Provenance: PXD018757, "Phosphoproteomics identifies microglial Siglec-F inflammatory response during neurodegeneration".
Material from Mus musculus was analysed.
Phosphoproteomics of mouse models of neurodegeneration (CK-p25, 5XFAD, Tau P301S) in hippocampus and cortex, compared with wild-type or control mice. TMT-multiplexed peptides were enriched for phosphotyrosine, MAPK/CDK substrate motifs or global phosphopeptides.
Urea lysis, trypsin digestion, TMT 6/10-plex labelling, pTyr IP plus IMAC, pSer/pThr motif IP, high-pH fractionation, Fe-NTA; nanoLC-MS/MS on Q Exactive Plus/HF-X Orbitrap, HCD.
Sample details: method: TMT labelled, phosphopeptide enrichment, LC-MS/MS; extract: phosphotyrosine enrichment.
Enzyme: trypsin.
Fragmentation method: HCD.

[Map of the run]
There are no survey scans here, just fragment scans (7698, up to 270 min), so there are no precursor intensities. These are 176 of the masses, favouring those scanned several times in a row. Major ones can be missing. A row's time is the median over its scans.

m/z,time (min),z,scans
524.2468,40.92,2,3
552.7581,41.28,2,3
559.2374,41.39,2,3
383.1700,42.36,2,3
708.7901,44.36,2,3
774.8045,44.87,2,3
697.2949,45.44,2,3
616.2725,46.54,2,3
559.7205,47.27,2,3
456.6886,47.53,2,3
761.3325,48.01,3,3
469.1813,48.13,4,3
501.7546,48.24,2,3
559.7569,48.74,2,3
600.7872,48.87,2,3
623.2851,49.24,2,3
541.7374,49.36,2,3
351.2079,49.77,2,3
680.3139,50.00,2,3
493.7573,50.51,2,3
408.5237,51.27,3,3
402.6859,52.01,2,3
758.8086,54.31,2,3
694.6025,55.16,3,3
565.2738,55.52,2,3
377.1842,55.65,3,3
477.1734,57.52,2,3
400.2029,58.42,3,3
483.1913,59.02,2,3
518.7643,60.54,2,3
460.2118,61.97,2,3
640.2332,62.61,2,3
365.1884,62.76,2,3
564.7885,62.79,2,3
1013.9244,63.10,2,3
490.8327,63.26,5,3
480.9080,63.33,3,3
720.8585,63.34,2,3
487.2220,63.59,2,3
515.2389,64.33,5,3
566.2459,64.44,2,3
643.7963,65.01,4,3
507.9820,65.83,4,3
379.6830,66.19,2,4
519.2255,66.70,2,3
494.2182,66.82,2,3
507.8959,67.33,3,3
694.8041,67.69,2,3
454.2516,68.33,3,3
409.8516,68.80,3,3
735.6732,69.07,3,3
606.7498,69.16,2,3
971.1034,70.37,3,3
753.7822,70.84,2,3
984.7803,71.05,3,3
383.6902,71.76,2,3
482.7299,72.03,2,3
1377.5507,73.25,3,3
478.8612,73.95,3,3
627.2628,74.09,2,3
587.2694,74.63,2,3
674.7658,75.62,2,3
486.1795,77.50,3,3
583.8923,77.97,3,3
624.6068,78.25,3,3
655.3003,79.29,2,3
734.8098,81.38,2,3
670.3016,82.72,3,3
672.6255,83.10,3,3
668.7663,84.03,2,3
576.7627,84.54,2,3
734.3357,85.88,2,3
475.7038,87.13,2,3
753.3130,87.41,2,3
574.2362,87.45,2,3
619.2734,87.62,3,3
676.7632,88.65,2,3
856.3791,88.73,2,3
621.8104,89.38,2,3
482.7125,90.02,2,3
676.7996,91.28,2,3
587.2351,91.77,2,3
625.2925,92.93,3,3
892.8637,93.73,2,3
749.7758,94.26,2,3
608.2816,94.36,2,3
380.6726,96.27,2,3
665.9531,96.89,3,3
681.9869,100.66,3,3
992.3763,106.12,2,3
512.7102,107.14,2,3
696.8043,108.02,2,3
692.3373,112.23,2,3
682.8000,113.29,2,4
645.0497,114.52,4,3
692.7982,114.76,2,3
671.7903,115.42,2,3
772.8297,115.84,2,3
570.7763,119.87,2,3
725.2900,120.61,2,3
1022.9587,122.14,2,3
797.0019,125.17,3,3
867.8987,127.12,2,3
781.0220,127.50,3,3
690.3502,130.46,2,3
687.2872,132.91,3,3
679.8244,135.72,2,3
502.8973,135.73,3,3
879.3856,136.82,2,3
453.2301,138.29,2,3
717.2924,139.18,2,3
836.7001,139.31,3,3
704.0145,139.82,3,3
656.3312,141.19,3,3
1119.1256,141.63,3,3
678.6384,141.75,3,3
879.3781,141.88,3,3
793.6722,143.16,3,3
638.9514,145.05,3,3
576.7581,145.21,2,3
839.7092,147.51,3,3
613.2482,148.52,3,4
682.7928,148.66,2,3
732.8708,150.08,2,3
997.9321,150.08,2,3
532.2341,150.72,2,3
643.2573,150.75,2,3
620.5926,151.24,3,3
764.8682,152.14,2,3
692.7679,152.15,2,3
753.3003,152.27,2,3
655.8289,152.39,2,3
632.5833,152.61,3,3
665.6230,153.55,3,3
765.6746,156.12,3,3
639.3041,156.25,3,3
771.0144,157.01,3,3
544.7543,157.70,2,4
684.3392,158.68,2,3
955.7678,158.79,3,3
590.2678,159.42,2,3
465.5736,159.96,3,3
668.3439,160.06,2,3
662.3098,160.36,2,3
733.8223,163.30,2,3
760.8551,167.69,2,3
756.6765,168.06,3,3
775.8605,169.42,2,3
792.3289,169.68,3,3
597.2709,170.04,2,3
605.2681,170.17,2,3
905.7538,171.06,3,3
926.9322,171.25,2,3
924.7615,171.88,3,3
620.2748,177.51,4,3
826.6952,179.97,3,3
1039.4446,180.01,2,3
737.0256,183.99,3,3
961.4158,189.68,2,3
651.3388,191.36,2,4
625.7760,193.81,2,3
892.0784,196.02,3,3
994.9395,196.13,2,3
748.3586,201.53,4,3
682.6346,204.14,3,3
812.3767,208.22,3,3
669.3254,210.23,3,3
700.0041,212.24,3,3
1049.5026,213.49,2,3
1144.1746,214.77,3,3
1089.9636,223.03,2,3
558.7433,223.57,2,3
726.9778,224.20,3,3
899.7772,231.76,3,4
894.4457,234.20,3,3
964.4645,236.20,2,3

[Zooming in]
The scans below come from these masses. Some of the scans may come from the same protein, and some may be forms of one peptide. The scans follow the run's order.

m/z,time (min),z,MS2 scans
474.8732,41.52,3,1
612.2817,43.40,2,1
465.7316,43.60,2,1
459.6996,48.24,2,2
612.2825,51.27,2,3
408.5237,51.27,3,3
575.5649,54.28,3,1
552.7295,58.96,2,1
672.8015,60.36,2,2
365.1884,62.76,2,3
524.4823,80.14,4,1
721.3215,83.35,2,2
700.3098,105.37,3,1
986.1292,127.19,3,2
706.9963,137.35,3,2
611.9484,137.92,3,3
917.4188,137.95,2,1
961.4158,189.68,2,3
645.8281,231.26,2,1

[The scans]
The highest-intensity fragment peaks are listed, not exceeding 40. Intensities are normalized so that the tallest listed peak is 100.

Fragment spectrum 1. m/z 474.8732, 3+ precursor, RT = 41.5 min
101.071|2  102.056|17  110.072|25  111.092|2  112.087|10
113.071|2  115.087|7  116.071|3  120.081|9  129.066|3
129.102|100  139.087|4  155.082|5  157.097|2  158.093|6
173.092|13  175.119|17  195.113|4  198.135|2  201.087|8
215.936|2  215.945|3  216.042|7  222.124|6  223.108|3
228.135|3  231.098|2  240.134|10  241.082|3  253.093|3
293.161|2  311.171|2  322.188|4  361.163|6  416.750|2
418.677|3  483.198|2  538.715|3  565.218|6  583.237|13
Match: EKAEEDRY[+79.9663]FR [0.99]
Assignments: 102.056 = a1; 112.087 = R-17 immonium; 120.081 = F immonium; 158.093 = y1-17; 175.119 = y1; 216.042 = Y(ph) immonium; 240.134 = b2-18; 311.171 = b3-18; 322.188 = y2; 361.163 = y4^2+; 418.677 = y5^2+; 483.198 = y6^2+; 538.715 = y7-18^2+; 565.218 = y3; 583.237 = y8^2+

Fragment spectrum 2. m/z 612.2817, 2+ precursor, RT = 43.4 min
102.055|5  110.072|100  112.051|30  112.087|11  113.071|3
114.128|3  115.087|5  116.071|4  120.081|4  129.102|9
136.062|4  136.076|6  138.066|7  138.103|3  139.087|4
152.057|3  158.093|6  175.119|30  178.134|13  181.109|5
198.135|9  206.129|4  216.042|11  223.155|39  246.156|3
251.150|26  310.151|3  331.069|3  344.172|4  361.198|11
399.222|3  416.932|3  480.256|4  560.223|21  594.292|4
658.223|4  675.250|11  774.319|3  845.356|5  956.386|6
Match: HLQAVDY[+79.9663]AAR [0.99]
Assignments: 110.072 = H immonium; 112.087 = R-17 immonium; 136.076 = Y immonium; 158.093 = y1-17; 175.119 = y1; 216.042 = Y(ph) immonium; 223.155 = a2; 246.156 = y2; 251.150 = b2; 361.198 = b3-18; 560.223 = y4; 658.223 = y5-17; 675.250 = y5; 774.319 = y6; 845.356 = y7; 956.386 = y8-17

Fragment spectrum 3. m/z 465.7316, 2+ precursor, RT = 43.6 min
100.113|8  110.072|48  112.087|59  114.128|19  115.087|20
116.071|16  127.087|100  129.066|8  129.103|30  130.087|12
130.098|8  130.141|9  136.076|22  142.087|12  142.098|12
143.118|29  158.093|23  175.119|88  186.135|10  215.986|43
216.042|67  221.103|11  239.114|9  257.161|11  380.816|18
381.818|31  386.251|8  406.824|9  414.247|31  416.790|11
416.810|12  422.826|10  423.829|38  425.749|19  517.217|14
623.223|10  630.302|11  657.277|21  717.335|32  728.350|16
Match: TRVGY[+79.9663]VR [0.25]; something unlisted [0.75]
Assignments: 112.087 = R-17 immonium; 136.076 = Y immonium; 158.093 = y1-17; 175.119 = y1; 216.042 = Y(ph) immonium; 257.161 = y2-17; 386.251 = a4; 414.247 = b4; 517.217 = y3; 657.277 = b5

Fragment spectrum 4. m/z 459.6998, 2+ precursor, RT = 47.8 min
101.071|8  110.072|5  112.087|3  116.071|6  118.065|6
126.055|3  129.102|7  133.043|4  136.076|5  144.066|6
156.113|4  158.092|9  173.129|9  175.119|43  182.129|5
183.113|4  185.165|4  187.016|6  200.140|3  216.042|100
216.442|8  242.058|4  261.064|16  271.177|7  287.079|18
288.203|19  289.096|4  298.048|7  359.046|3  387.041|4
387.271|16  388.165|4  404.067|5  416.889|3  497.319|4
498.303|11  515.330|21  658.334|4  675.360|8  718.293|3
Match: Y[+79.9663]C[+57.0215]AGLVR [0.65]; something unlisted [0.35]
Assignments: 112.087 = R-17 immonium; 133.043 = C(cam) immonium; 136.076 = Y immonium; 158.092 = y1-17; 175.119 = y1; 216.042 = a1; 289.096 = C[+57.0215]AG internal; 387.271 = y3; 404.067 = b2; 498.303 = y5-17; 515.330 = y5; 658.334 = y6-17; 675.360 = y6

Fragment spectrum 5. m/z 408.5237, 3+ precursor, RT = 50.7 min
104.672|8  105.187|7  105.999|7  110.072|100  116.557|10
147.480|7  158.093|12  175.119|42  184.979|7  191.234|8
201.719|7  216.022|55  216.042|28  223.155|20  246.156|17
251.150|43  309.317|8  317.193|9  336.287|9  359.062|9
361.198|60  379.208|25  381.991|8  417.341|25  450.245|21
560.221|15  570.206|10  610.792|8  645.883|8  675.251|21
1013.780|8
Same neutral mass as scan 2, at another charge, but 7 min later. Shared peaks include scan 2's b2, y1, y2, y4 and y5.
Match: HLQAVDY[+79.9663]AAR [0.99]
Assignments: 110.072 = H immonium; 158.093 = y1-17; 175.119 = y1; 216.042 = Y(ph) immonium; 223.155 = a2; 246.156 = y2; 251.150 = b2; 317.193 = y3; 359.062 = DY[+79.9663] internal; 361.198 = b3-18; 379.208 = b3; 450.245 = b4; 560.221 = y4; 675.251 = y5

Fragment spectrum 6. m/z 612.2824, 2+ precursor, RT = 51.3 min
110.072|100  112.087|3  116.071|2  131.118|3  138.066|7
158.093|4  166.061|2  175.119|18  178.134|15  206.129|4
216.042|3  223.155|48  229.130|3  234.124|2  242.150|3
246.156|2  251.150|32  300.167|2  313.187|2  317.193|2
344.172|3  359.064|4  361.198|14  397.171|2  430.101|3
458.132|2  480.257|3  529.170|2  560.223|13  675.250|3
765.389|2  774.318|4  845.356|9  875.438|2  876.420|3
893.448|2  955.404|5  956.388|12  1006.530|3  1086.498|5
The same neutral mass as scan 5, at another charge. The peaks in common include that scan's b2, y1, y2, y3, y4 and y5.
Match: HLQAVDY[+79.9663]AAR [0.99]
Assignments: 110.072 = H immonium; 112.087 = R-17 immonium; 158.093 = y1-17; 175.119 = y1; 216.042 = Y(ph) immonium; 223.155 = a2; 229.130 = y2-17; 242.150 = LQ internal; 246.156 = y2; 251.150 = b2; 300.167 = y3-17; 313.187 = LQA internal; 317.193 = y3; 359.064 = DY[+79.9663] internal; 361.198 = b3-18; 430.101 = DY[+79.9663]A internal; 458.132 = VDY[+79.9663] internal; 529.170 = AVDY[+79.9663] internal; 560.223 = y4; 675.250 = y5; 774.318 = y6; 845.356 = y7; 955.404 = y8-18; 956.388 = y8-17; 1086.498 = y9

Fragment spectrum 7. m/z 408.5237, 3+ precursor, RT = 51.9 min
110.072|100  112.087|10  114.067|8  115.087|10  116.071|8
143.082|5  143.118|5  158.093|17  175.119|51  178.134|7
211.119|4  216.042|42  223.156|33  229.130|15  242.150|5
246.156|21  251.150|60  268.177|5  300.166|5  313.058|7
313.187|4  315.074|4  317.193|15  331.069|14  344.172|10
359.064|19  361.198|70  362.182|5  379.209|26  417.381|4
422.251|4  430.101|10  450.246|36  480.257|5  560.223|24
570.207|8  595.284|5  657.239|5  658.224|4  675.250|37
The same precursor as scan 5. Shared peaks include scan 5's b2, b3, b4, y1, y2, y3, y4 and y5.
Match: HLQAVDY[+79.9663]AAR [0.99]
Assignments: 110.072 = H immonium; 112.087 = R-17 immonium; 115.087 = AA-28 internal; 143.082 = AA internal; 158.093 = y1-17; 175.119 = y1; 216.042 = Y(ph) immonium; 223.156 = a2; 229.130 = y2-17; 242.150 = LQ internal; 246.156 = y2; 251.150 = b2; 300.166 = y3-17; 313.187 = LQA internal; 315.074 = Y[+79.9663]A internal; 317.193 = y3; 331.069 = DY[+79.9663]-28 internal; 359.064 = DY[+79.9663] internal; 361.198 = b3-18; 362.182 = b3-17; 379.209 = b3; 422.251 = a4; 430.101 = DY[+79.9663]A internal; 450.246 = b4; 560.223 = y4; 657.239 = y5-18; 658.224 = y5-17; 675.250 = y5

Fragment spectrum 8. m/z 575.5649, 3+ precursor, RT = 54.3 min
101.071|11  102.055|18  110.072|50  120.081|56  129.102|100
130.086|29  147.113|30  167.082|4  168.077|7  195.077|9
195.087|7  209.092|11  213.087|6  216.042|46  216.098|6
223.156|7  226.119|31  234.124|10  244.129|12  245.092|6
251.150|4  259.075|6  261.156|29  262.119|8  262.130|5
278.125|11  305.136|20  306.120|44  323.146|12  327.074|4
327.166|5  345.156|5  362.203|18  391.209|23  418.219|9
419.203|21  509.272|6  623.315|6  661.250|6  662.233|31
Match: QGHIY[+79.9663]M[+15.9949]EM[+15.9949]NFTNK [0.99]
Assignments: 101.071 = a1; 102.055 = E immonium; 110.072 = H immonium; 120.081 = F immonium; 129.102 = y1-18; 130.086 = y1-17; 147.113 = y1; 168.077 = b2-18; 195.087 = GH internal; 216.042 = Y(ph) immonium; 216.098 = TN internal; 223.156 = HI-28 internal; 234.124 = NF-28 internal; 244.129 = y2-17; 251.150 = HI internal; 261.156 = y2; 262.119 = NF internal; 305.136 = b3-18; 306.120 = b3-17; 323.146 = b3; 362.203 = y3; 418.219 = b4-18; 419.203 = b4-17; 509.272 = y4; 623.315 = y5; 661.250 = b5-18; 662.233 = b5-17

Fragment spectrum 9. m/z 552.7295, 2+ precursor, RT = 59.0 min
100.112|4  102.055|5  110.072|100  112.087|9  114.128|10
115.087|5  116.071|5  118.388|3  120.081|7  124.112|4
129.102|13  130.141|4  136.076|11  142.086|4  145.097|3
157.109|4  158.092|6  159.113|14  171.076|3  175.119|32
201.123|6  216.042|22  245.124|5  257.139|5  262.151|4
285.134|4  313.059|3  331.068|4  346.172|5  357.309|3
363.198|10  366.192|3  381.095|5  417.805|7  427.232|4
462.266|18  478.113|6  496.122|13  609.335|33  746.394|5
Match: DY[+79.9663]HFVTSR [0.99]
Assignments: 110.072 = H immonium; 112.087 = R-17 immonium; 120.081 = F immonium; 136.076 = Y immonium; 157.109 = y1-18; 158.092 = y1-17; 175.119 = y1; 201.123 = VT internal; 216.042 = Y(ph) immonium; 245.124 = y2-17; 257.139 = HF-28 internal; 262.151 = y2; 285.134 = HF internal; 331.068 = a2; 346.172 = y3-17; 363.198 = y3; 381.095 = Y[+79.9663]H internal; 462.266 = y4; 478.113 = b3-18; 496.122 = b3; 609.335 = y5; 746.394 = y6

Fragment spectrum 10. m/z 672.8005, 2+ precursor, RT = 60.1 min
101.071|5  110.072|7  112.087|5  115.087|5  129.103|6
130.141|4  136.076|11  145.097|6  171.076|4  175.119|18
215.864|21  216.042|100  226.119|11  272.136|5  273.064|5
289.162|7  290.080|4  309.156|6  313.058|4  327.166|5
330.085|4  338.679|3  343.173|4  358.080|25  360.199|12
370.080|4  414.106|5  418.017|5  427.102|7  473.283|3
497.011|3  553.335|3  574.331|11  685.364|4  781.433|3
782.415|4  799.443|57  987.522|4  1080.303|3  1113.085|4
Match: GGY[+79.9663]STPQTLANR [0.99]
Assignments: 101.071 = Q immonium; 112.087 = R-17 immonium; 136.076 = Y immonium; 175.119 = y1; 216.042 = Y(ph) immonium; 226.119 = PQ internal; 272.136 = y2-17; 289.162 = y2; 309.156 = TPQ-18 internal; 327.166 = TPQ internal; 330.085 = a3; 343.173 = y3-17; 358.080 = b3; 360.199 = y3; 427.102 = b4-18; 473.283 = y4; 574.331 = y5; 685.364 = y6-17; 781.433 = y7-18; 782.415 = y7-17; 799.443 = y7; 987.522 = y9

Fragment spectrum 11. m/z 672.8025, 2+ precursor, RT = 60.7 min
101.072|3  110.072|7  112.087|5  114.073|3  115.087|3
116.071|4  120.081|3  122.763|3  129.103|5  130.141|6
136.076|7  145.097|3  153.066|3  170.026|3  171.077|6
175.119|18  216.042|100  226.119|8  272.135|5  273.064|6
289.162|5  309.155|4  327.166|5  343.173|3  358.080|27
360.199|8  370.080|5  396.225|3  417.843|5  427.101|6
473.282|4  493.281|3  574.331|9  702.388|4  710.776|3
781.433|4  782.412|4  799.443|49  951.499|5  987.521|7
The same precursor as scan 10. The peaks in common include scan 10's b3, y1, y2, y3, y4, y5, y7 and y9.
Match: GGY[+79.9663]STPQTLANR [0.99]
Assignments: 101.072 = Q immonium; 112.087 = R-17 immonium; 136.076 = Y immonium; 175.119 = y1; 216.042 = Y(ph) immonium; 226.119 = PQ internal; 272.135 = y2-17; 289.162 = y2; 309.155 = TPQ-18 internal; 327.166 = TPQ internal; 343.173 = y3-17; 358.080 = b3; 360.199 = y3; 427.101 = b4-18; 473.282 = y4; 574.331 = y5; 702.388 = y6; 781.433 = y7-18; 782.412 = y7-17; 799.443 = y7; 987.521 = y9

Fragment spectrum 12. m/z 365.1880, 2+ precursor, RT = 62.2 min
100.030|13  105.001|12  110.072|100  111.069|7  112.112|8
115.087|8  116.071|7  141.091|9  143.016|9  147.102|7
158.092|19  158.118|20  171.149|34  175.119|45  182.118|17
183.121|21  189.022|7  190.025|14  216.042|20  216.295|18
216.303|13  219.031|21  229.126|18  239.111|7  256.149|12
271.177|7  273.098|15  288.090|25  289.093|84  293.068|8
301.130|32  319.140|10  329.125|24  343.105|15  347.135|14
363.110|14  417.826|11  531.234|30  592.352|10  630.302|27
Match: no confident match

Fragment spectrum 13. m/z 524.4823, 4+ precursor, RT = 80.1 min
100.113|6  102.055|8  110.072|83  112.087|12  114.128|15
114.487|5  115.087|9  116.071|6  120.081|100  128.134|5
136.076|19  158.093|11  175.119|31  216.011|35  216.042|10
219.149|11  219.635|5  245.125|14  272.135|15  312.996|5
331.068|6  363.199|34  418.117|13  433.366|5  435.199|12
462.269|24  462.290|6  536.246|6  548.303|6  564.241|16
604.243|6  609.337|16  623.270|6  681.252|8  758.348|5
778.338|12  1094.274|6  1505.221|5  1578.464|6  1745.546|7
Against scan 9, the neutral mass is about 990.46 Da heavier. Recurring here: that scan's y1, y3, y4 and y5.
Match: RDYEVDGRDY[+79.9663]HFVTSR [0.99]
Assignments: 102.055 = E immonium; 110.072 = H immonium; 112.087 = R-17 immonium; 120.081 = F immonium; 136.076 = Y immonium; 158.093 = y1-17; 175.119 = y1; 216.042 = Y(ph) immonium; 245.125 = y2-17; 272.135 = b2; 363.199 = y3; 435.199 = b3; 462.269 = y4; 536.246 = a4; 564.241 = b4; 609.337 = y5; 778.338 = b6

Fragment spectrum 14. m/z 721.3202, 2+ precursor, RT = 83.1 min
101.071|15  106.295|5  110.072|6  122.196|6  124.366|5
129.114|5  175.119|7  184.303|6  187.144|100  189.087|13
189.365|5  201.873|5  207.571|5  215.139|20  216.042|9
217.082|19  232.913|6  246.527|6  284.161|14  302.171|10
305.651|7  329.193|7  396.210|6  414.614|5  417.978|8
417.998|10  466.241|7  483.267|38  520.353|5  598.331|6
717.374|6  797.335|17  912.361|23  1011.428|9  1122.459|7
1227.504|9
Match: TLSEVDY[+79.9663]APGPGR [0.99]
Assignments: 129.114 = R immonium; 175.119 = y1; 187.144 = a2; 189.087 = SE-28 internal; 215.139 = b2; 216.042 = Y(ph) immonium; 217.082 = SE internal; 284.161 = b3-18; 302.171 = b3; 329.193 = y3; 466.241 = y5-17; 483.267 = y5; 797.335 = y7; 912.361 = y8; 1011.428 = y9; 1122.459 = y10-18; 1227.504 = y11

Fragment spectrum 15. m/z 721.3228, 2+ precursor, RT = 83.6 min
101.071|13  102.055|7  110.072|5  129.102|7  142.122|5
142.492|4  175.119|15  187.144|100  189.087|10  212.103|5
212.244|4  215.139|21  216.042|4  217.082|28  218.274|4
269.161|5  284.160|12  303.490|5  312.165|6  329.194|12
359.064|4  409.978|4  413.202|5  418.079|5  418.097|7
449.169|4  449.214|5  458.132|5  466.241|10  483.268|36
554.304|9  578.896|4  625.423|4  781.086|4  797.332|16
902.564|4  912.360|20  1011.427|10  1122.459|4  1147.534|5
The same precursor as scan 14. The peaks in common include scan 14's b2, y1, y3, y5, y7, y8 and y9.
Match: TLSEVDY[+79.9663]APGPGR [0.99]
Assignments: 102.055 = E immonium; 175.119 = y1; 187.144 = a2; 189.087 = SE-28 internal; 212.103 = GPG internal; 215.139 = b2; 216.042 = Y(ph) immonium; 217.082 = SE internal; 284.160 = b3-18; 312.165 = y3-17; 329.194 = y3; 359.064 = DY[+79.9663] internal; 413.202 = b4-18; 458.132 = VDY[+79.9663] internal; 466.241 = y5-17; 483.268 = y5; 554.304 = y6; 797.332 = y7; 912.360 = y8; 1011.427 = y9; 1122.459 = y10-18

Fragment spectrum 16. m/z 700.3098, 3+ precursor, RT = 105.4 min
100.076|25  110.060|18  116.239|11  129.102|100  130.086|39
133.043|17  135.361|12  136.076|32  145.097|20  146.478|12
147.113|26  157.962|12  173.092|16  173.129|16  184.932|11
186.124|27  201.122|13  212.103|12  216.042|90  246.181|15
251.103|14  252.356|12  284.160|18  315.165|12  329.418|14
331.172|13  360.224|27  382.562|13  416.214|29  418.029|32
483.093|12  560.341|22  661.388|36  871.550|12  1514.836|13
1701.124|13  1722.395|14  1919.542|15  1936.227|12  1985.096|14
Match: ATKDYC[+57.0215]NNY[+79.9663]DLTSLNVK [0.70]; ATKDY[+79.9663]C[+57.0215]NNYDLTSLNVK [0.20]
Assignments, assuming the first: 129.102 = y1-18; 130.086 = y1-17; 133.043 = C(cam) immonium; 136.076 = Y immonium; 145.097 = a2; 147.113 = y1; 173.092 = b2; 216.042 = Y(ph) immonium; 246.181 = y2; 284.160 = b3-17; 315.165 = SLN internal; 360.224 = y3; 416.214 = b4; 560.341 = y5; 661.388 = y6

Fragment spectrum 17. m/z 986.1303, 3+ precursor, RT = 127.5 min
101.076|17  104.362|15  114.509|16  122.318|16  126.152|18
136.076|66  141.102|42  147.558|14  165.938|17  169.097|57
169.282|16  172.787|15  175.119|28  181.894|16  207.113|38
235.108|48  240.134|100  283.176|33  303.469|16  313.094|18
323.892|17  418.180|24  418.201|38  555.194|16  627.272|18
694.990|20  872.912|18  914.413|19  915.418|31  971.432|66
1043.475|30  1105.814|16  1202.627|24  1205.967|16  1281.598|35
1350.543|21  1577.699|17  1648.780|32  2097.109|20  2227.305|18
Match: YAASDSEPERDELLVPAAAGPY[+79.9663]ATVQR [0.60]; something unlisted [0.40]
Assignments: 136.076 = Y immonium; 175.119 = y1; 207.113 = a2; 235.108 = b2; 240.134 = PAA internal; 627.272 = PERDE internal; 914.413 = y7; 971.432 = y8; 1281.598 = y12; 1350.543 = b12

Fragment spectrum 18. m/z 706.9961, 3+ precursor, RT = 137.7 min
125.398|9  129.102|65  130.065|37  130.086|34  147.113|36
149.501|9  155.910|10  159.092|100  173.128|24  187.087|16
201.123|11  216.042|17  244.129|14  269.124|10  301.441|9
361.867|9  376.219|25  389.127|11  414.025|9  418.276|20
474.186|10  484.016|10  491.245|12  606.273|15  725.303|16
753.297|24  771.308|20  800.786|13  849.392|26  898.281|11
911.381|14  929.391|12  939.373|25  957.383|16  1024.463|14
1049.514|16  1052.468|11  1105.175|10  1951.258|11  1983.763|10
Match: ERLY[+79.9663]EWISIDKDDTGAK [0.99]
Assignments: 129.102 = y1-18; 130.086 = y1-17; 147.113 = y1; 159.092 = W immonium; 201.123 = y2-17; 216.042 = Y(ph) immonium; 244.129 = DK internal; 269.124 = b2-17; 376.219 = y4; 389.127 = DDTG internal; 474.186 = DKDD internal; 491.245 = y5; 606.273 = y6; 753.297 = b5-18; 771.308 = b5; 849.392 = y8; 929.391 = a6; 939.373 = b6-18; 957.383 = b6; 1049.514 = y10; 1052.468 = b7-18

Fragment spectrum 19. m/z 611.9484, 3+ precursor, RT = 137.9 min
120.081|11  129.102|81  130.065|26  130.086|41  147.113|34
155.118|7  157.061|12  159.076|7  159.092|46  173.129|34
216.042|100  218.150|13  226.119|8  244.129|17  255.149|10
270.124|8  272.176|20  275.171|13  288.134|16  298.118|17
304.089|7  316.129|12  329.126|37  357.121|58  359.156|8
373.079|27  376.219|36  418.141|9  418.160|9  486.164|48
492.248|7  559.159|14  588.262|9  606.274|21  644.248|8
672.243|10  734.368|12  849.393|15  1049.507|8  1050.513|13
Against scan 18, this peptide measures about 285.14 Da lighter. The peaks in common include scan 18's y1, y4, y6, y8 and y10. Shifted by that mass: that scan's b5 to 486.164 (b3 here), b6 to 672.243 (b4 here).
Match: LY[+79.9663]EWISIDKDDTGAK [0.99]
Assignments: 129.102 = y1-18; 130.086 = y1-17; 147.113 = y1; 159.076 = TG internal; 159.092 = W immonium; 216.042 = Y(ph) immonium; 218.150 = y2; 244.129 = DK internal; 275.171 = y3; 288.134 = EW-28 internal; 298.118 = EW-18 internal; 316.129 = EW internal; 329.126 = a2; 357.121 = b2; 359.156 = DKD internal; 373.079 = Y[+79.9663]E internal; 376.219 = y4; 486.164 = b3; 559.159 = Y[+79.9663]EW internal; 588.262 = y6-18; 606.274 = y6; 644.248 = a4; 672.243 = b4; 734.368 = y7; 849.393 = y8; 1049.507 = y10

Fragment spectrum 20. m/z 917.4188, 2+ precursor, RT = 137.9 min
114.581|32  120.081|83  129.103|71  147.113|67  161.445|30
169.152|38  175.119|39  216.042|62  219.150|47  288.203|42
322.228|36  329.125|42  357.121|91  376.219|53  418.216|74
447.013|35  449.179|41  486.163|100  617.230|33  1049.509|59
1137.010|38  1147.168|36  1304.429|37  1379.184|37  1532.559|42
Same neutral mass as scan 19, in a different charge state and at about the same time. Shared peaks include scan 19's b2, b3, y1, y4 and y10.
Match: LY[+79.9663]EWISIDKDDTGAK [0.90]
Assignments: 129.103 = y1-18; 147.113 = y1; 216.042 = Y(ph) immonium; 329.125 = a2; 357.121 = b2; 376.219 = y4; 486.163 = b3; 1049.509 = y10

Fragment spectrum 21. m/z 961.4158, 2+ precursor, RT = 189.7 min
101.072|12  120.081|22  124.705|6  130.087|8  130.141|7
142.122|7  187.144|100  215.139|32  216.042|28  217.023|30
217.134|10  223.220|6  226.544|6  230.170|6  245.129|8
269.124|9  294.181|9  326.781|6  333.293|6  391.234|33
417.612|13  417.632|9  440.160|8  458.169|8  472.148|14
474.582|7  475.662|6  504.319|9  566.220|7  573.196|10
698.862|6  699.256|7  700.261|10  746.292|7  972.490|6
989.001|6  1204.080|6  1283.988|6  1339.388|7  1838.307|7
Match: TLY[+79.9663]DFPGNDAEDLPFK [0.90]
Assignments: 120.081 = F immonium; 130.087 = y1-17; 187.144 = a2; 215.139 = b2; 216.042 = Y(ph) immonium; 217.134 = FP-28 internal; 245.129 = FP internal; 269.124 = PGN internal; 294.181 = y2; 391.234 = y3; 440.160 = b3-18; 458.169 = b3; 472.148 = LY[+79.9663]D internal; 504.319 = y4; 573.196 = b4

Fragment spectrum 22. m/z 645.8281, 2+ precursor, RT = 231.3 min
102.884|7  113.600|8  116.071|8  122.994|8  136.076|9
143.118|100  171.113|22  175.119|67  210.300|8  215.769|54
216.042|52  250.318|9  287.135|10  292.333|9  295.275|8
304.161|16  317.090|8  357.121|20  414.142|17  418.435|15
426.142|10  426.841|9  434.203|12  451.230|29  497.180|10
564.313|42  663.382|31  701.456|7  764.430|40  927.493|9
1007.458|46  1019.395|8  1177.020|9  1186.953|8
Match: LGIY[+79.9663]TVLFER [0.99]
Assignments: 136.076 = Y immonium; 143.118 = a2; 171.113 = b2; 175.119 = y1; 216.042 = Y(ph) immonium; 287.135 = y2-17; 304.161 = y2; 357.121 = IY[+79.9663] internal; 414.142 = GIY[+79.9663] internal; 434.203 = y3-17; 451.230 = y3; 564.313 = y4; 663.382 = y5; 764.430 = y6; 1007.458 = y7

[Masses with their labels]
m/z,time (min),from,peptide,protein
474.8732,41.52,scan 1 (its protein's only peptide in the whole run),EKAEEDRY[+79.9663]FR,Atp5if1 (rests on one peptide)
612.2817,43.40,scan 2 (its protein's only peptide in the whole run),HLQAVDY[+79.9663]AAR,Sv2a (rests on one peptide)
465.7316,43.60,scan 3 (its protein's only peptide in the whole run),TRVGY[+79.9663]VR (only a guess),"Sptbn4, if the peptide is right (rests on one peptide)"
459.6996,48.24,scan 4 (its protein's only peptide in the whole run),Y[+79.9663]C[+57.0215]AGLVR (uncertain),"Eral1, if the peptide is right (rests on one peptide)"
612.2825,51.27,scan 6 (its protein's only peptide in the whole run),HLQAVDY[+79.9663]AAR,Sv2a (rests on one peptide)
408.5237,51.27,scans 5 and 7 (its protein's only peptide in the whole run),HLQAVDY[+79.9663]AAR,Sv2a (rests on one peptide)
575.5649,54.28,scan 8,QGHIY[+79.9663]M[+15.9949]EM[+15.9949]NFTNK,Ap2b1
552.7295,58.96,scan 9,DY[+79.9663]HFVTSR,Dlg1
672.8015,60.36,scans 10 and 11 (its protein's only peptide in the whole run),GGY[+79.9663]STPQTLANR,Kcnma1 (rests on one peptide)
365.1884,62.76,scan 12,unknown,-
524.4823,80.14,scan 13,RDYEVDGRDY[+79.9663]HFVTSR,Dlg1
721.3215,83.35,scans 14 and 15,TLSEVDY[+79.9663]APGPGR,Inppl1
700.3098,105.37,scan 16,ATKDYC[+57.0215]NNY[+79.9663]DLTSLNVK (site uncertain),Caskin1
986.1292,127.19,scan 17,YAASDSEPERDELLVPAAAGPY[+79.9663]ATVQR (uncertain),"Caskin1, if the peptide is right"
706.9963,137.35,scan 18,ERLY[+79.9663]EWISIDKDDTGAK,Inppl1
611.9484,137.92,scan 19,LY[+79.9663]EWISIDKDDTGAK,Inppl1
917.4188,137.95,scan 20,LY[+79.9663]EWISIDKDDTGAK,Inppl1
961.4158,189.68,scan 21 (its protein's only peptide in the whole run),TLY[+79.9663]DFPGNDAEDLPFK,Crkl (rests on one peptide)
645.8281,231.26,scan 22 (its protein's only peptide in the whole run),LGIY[+79.9663]TVLFER,Slc25a11 (rests on one peptide)

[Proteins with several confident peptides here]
- Scans 9 and 13: 2 peptides of Disks large homolog 1 (Dlg1, Q811D0). These scans cover residues 752-767 of its 905 residues.
- Scans 14, 15, 18, 19 and 20: 3 peptides of Phosphatidylinositol 3,4,5-trisphosphate 5-phosphatase 2 (Inppl1, Q6P549). These scans cover residues 884-900 and 1130-1142 of its 1257 residues.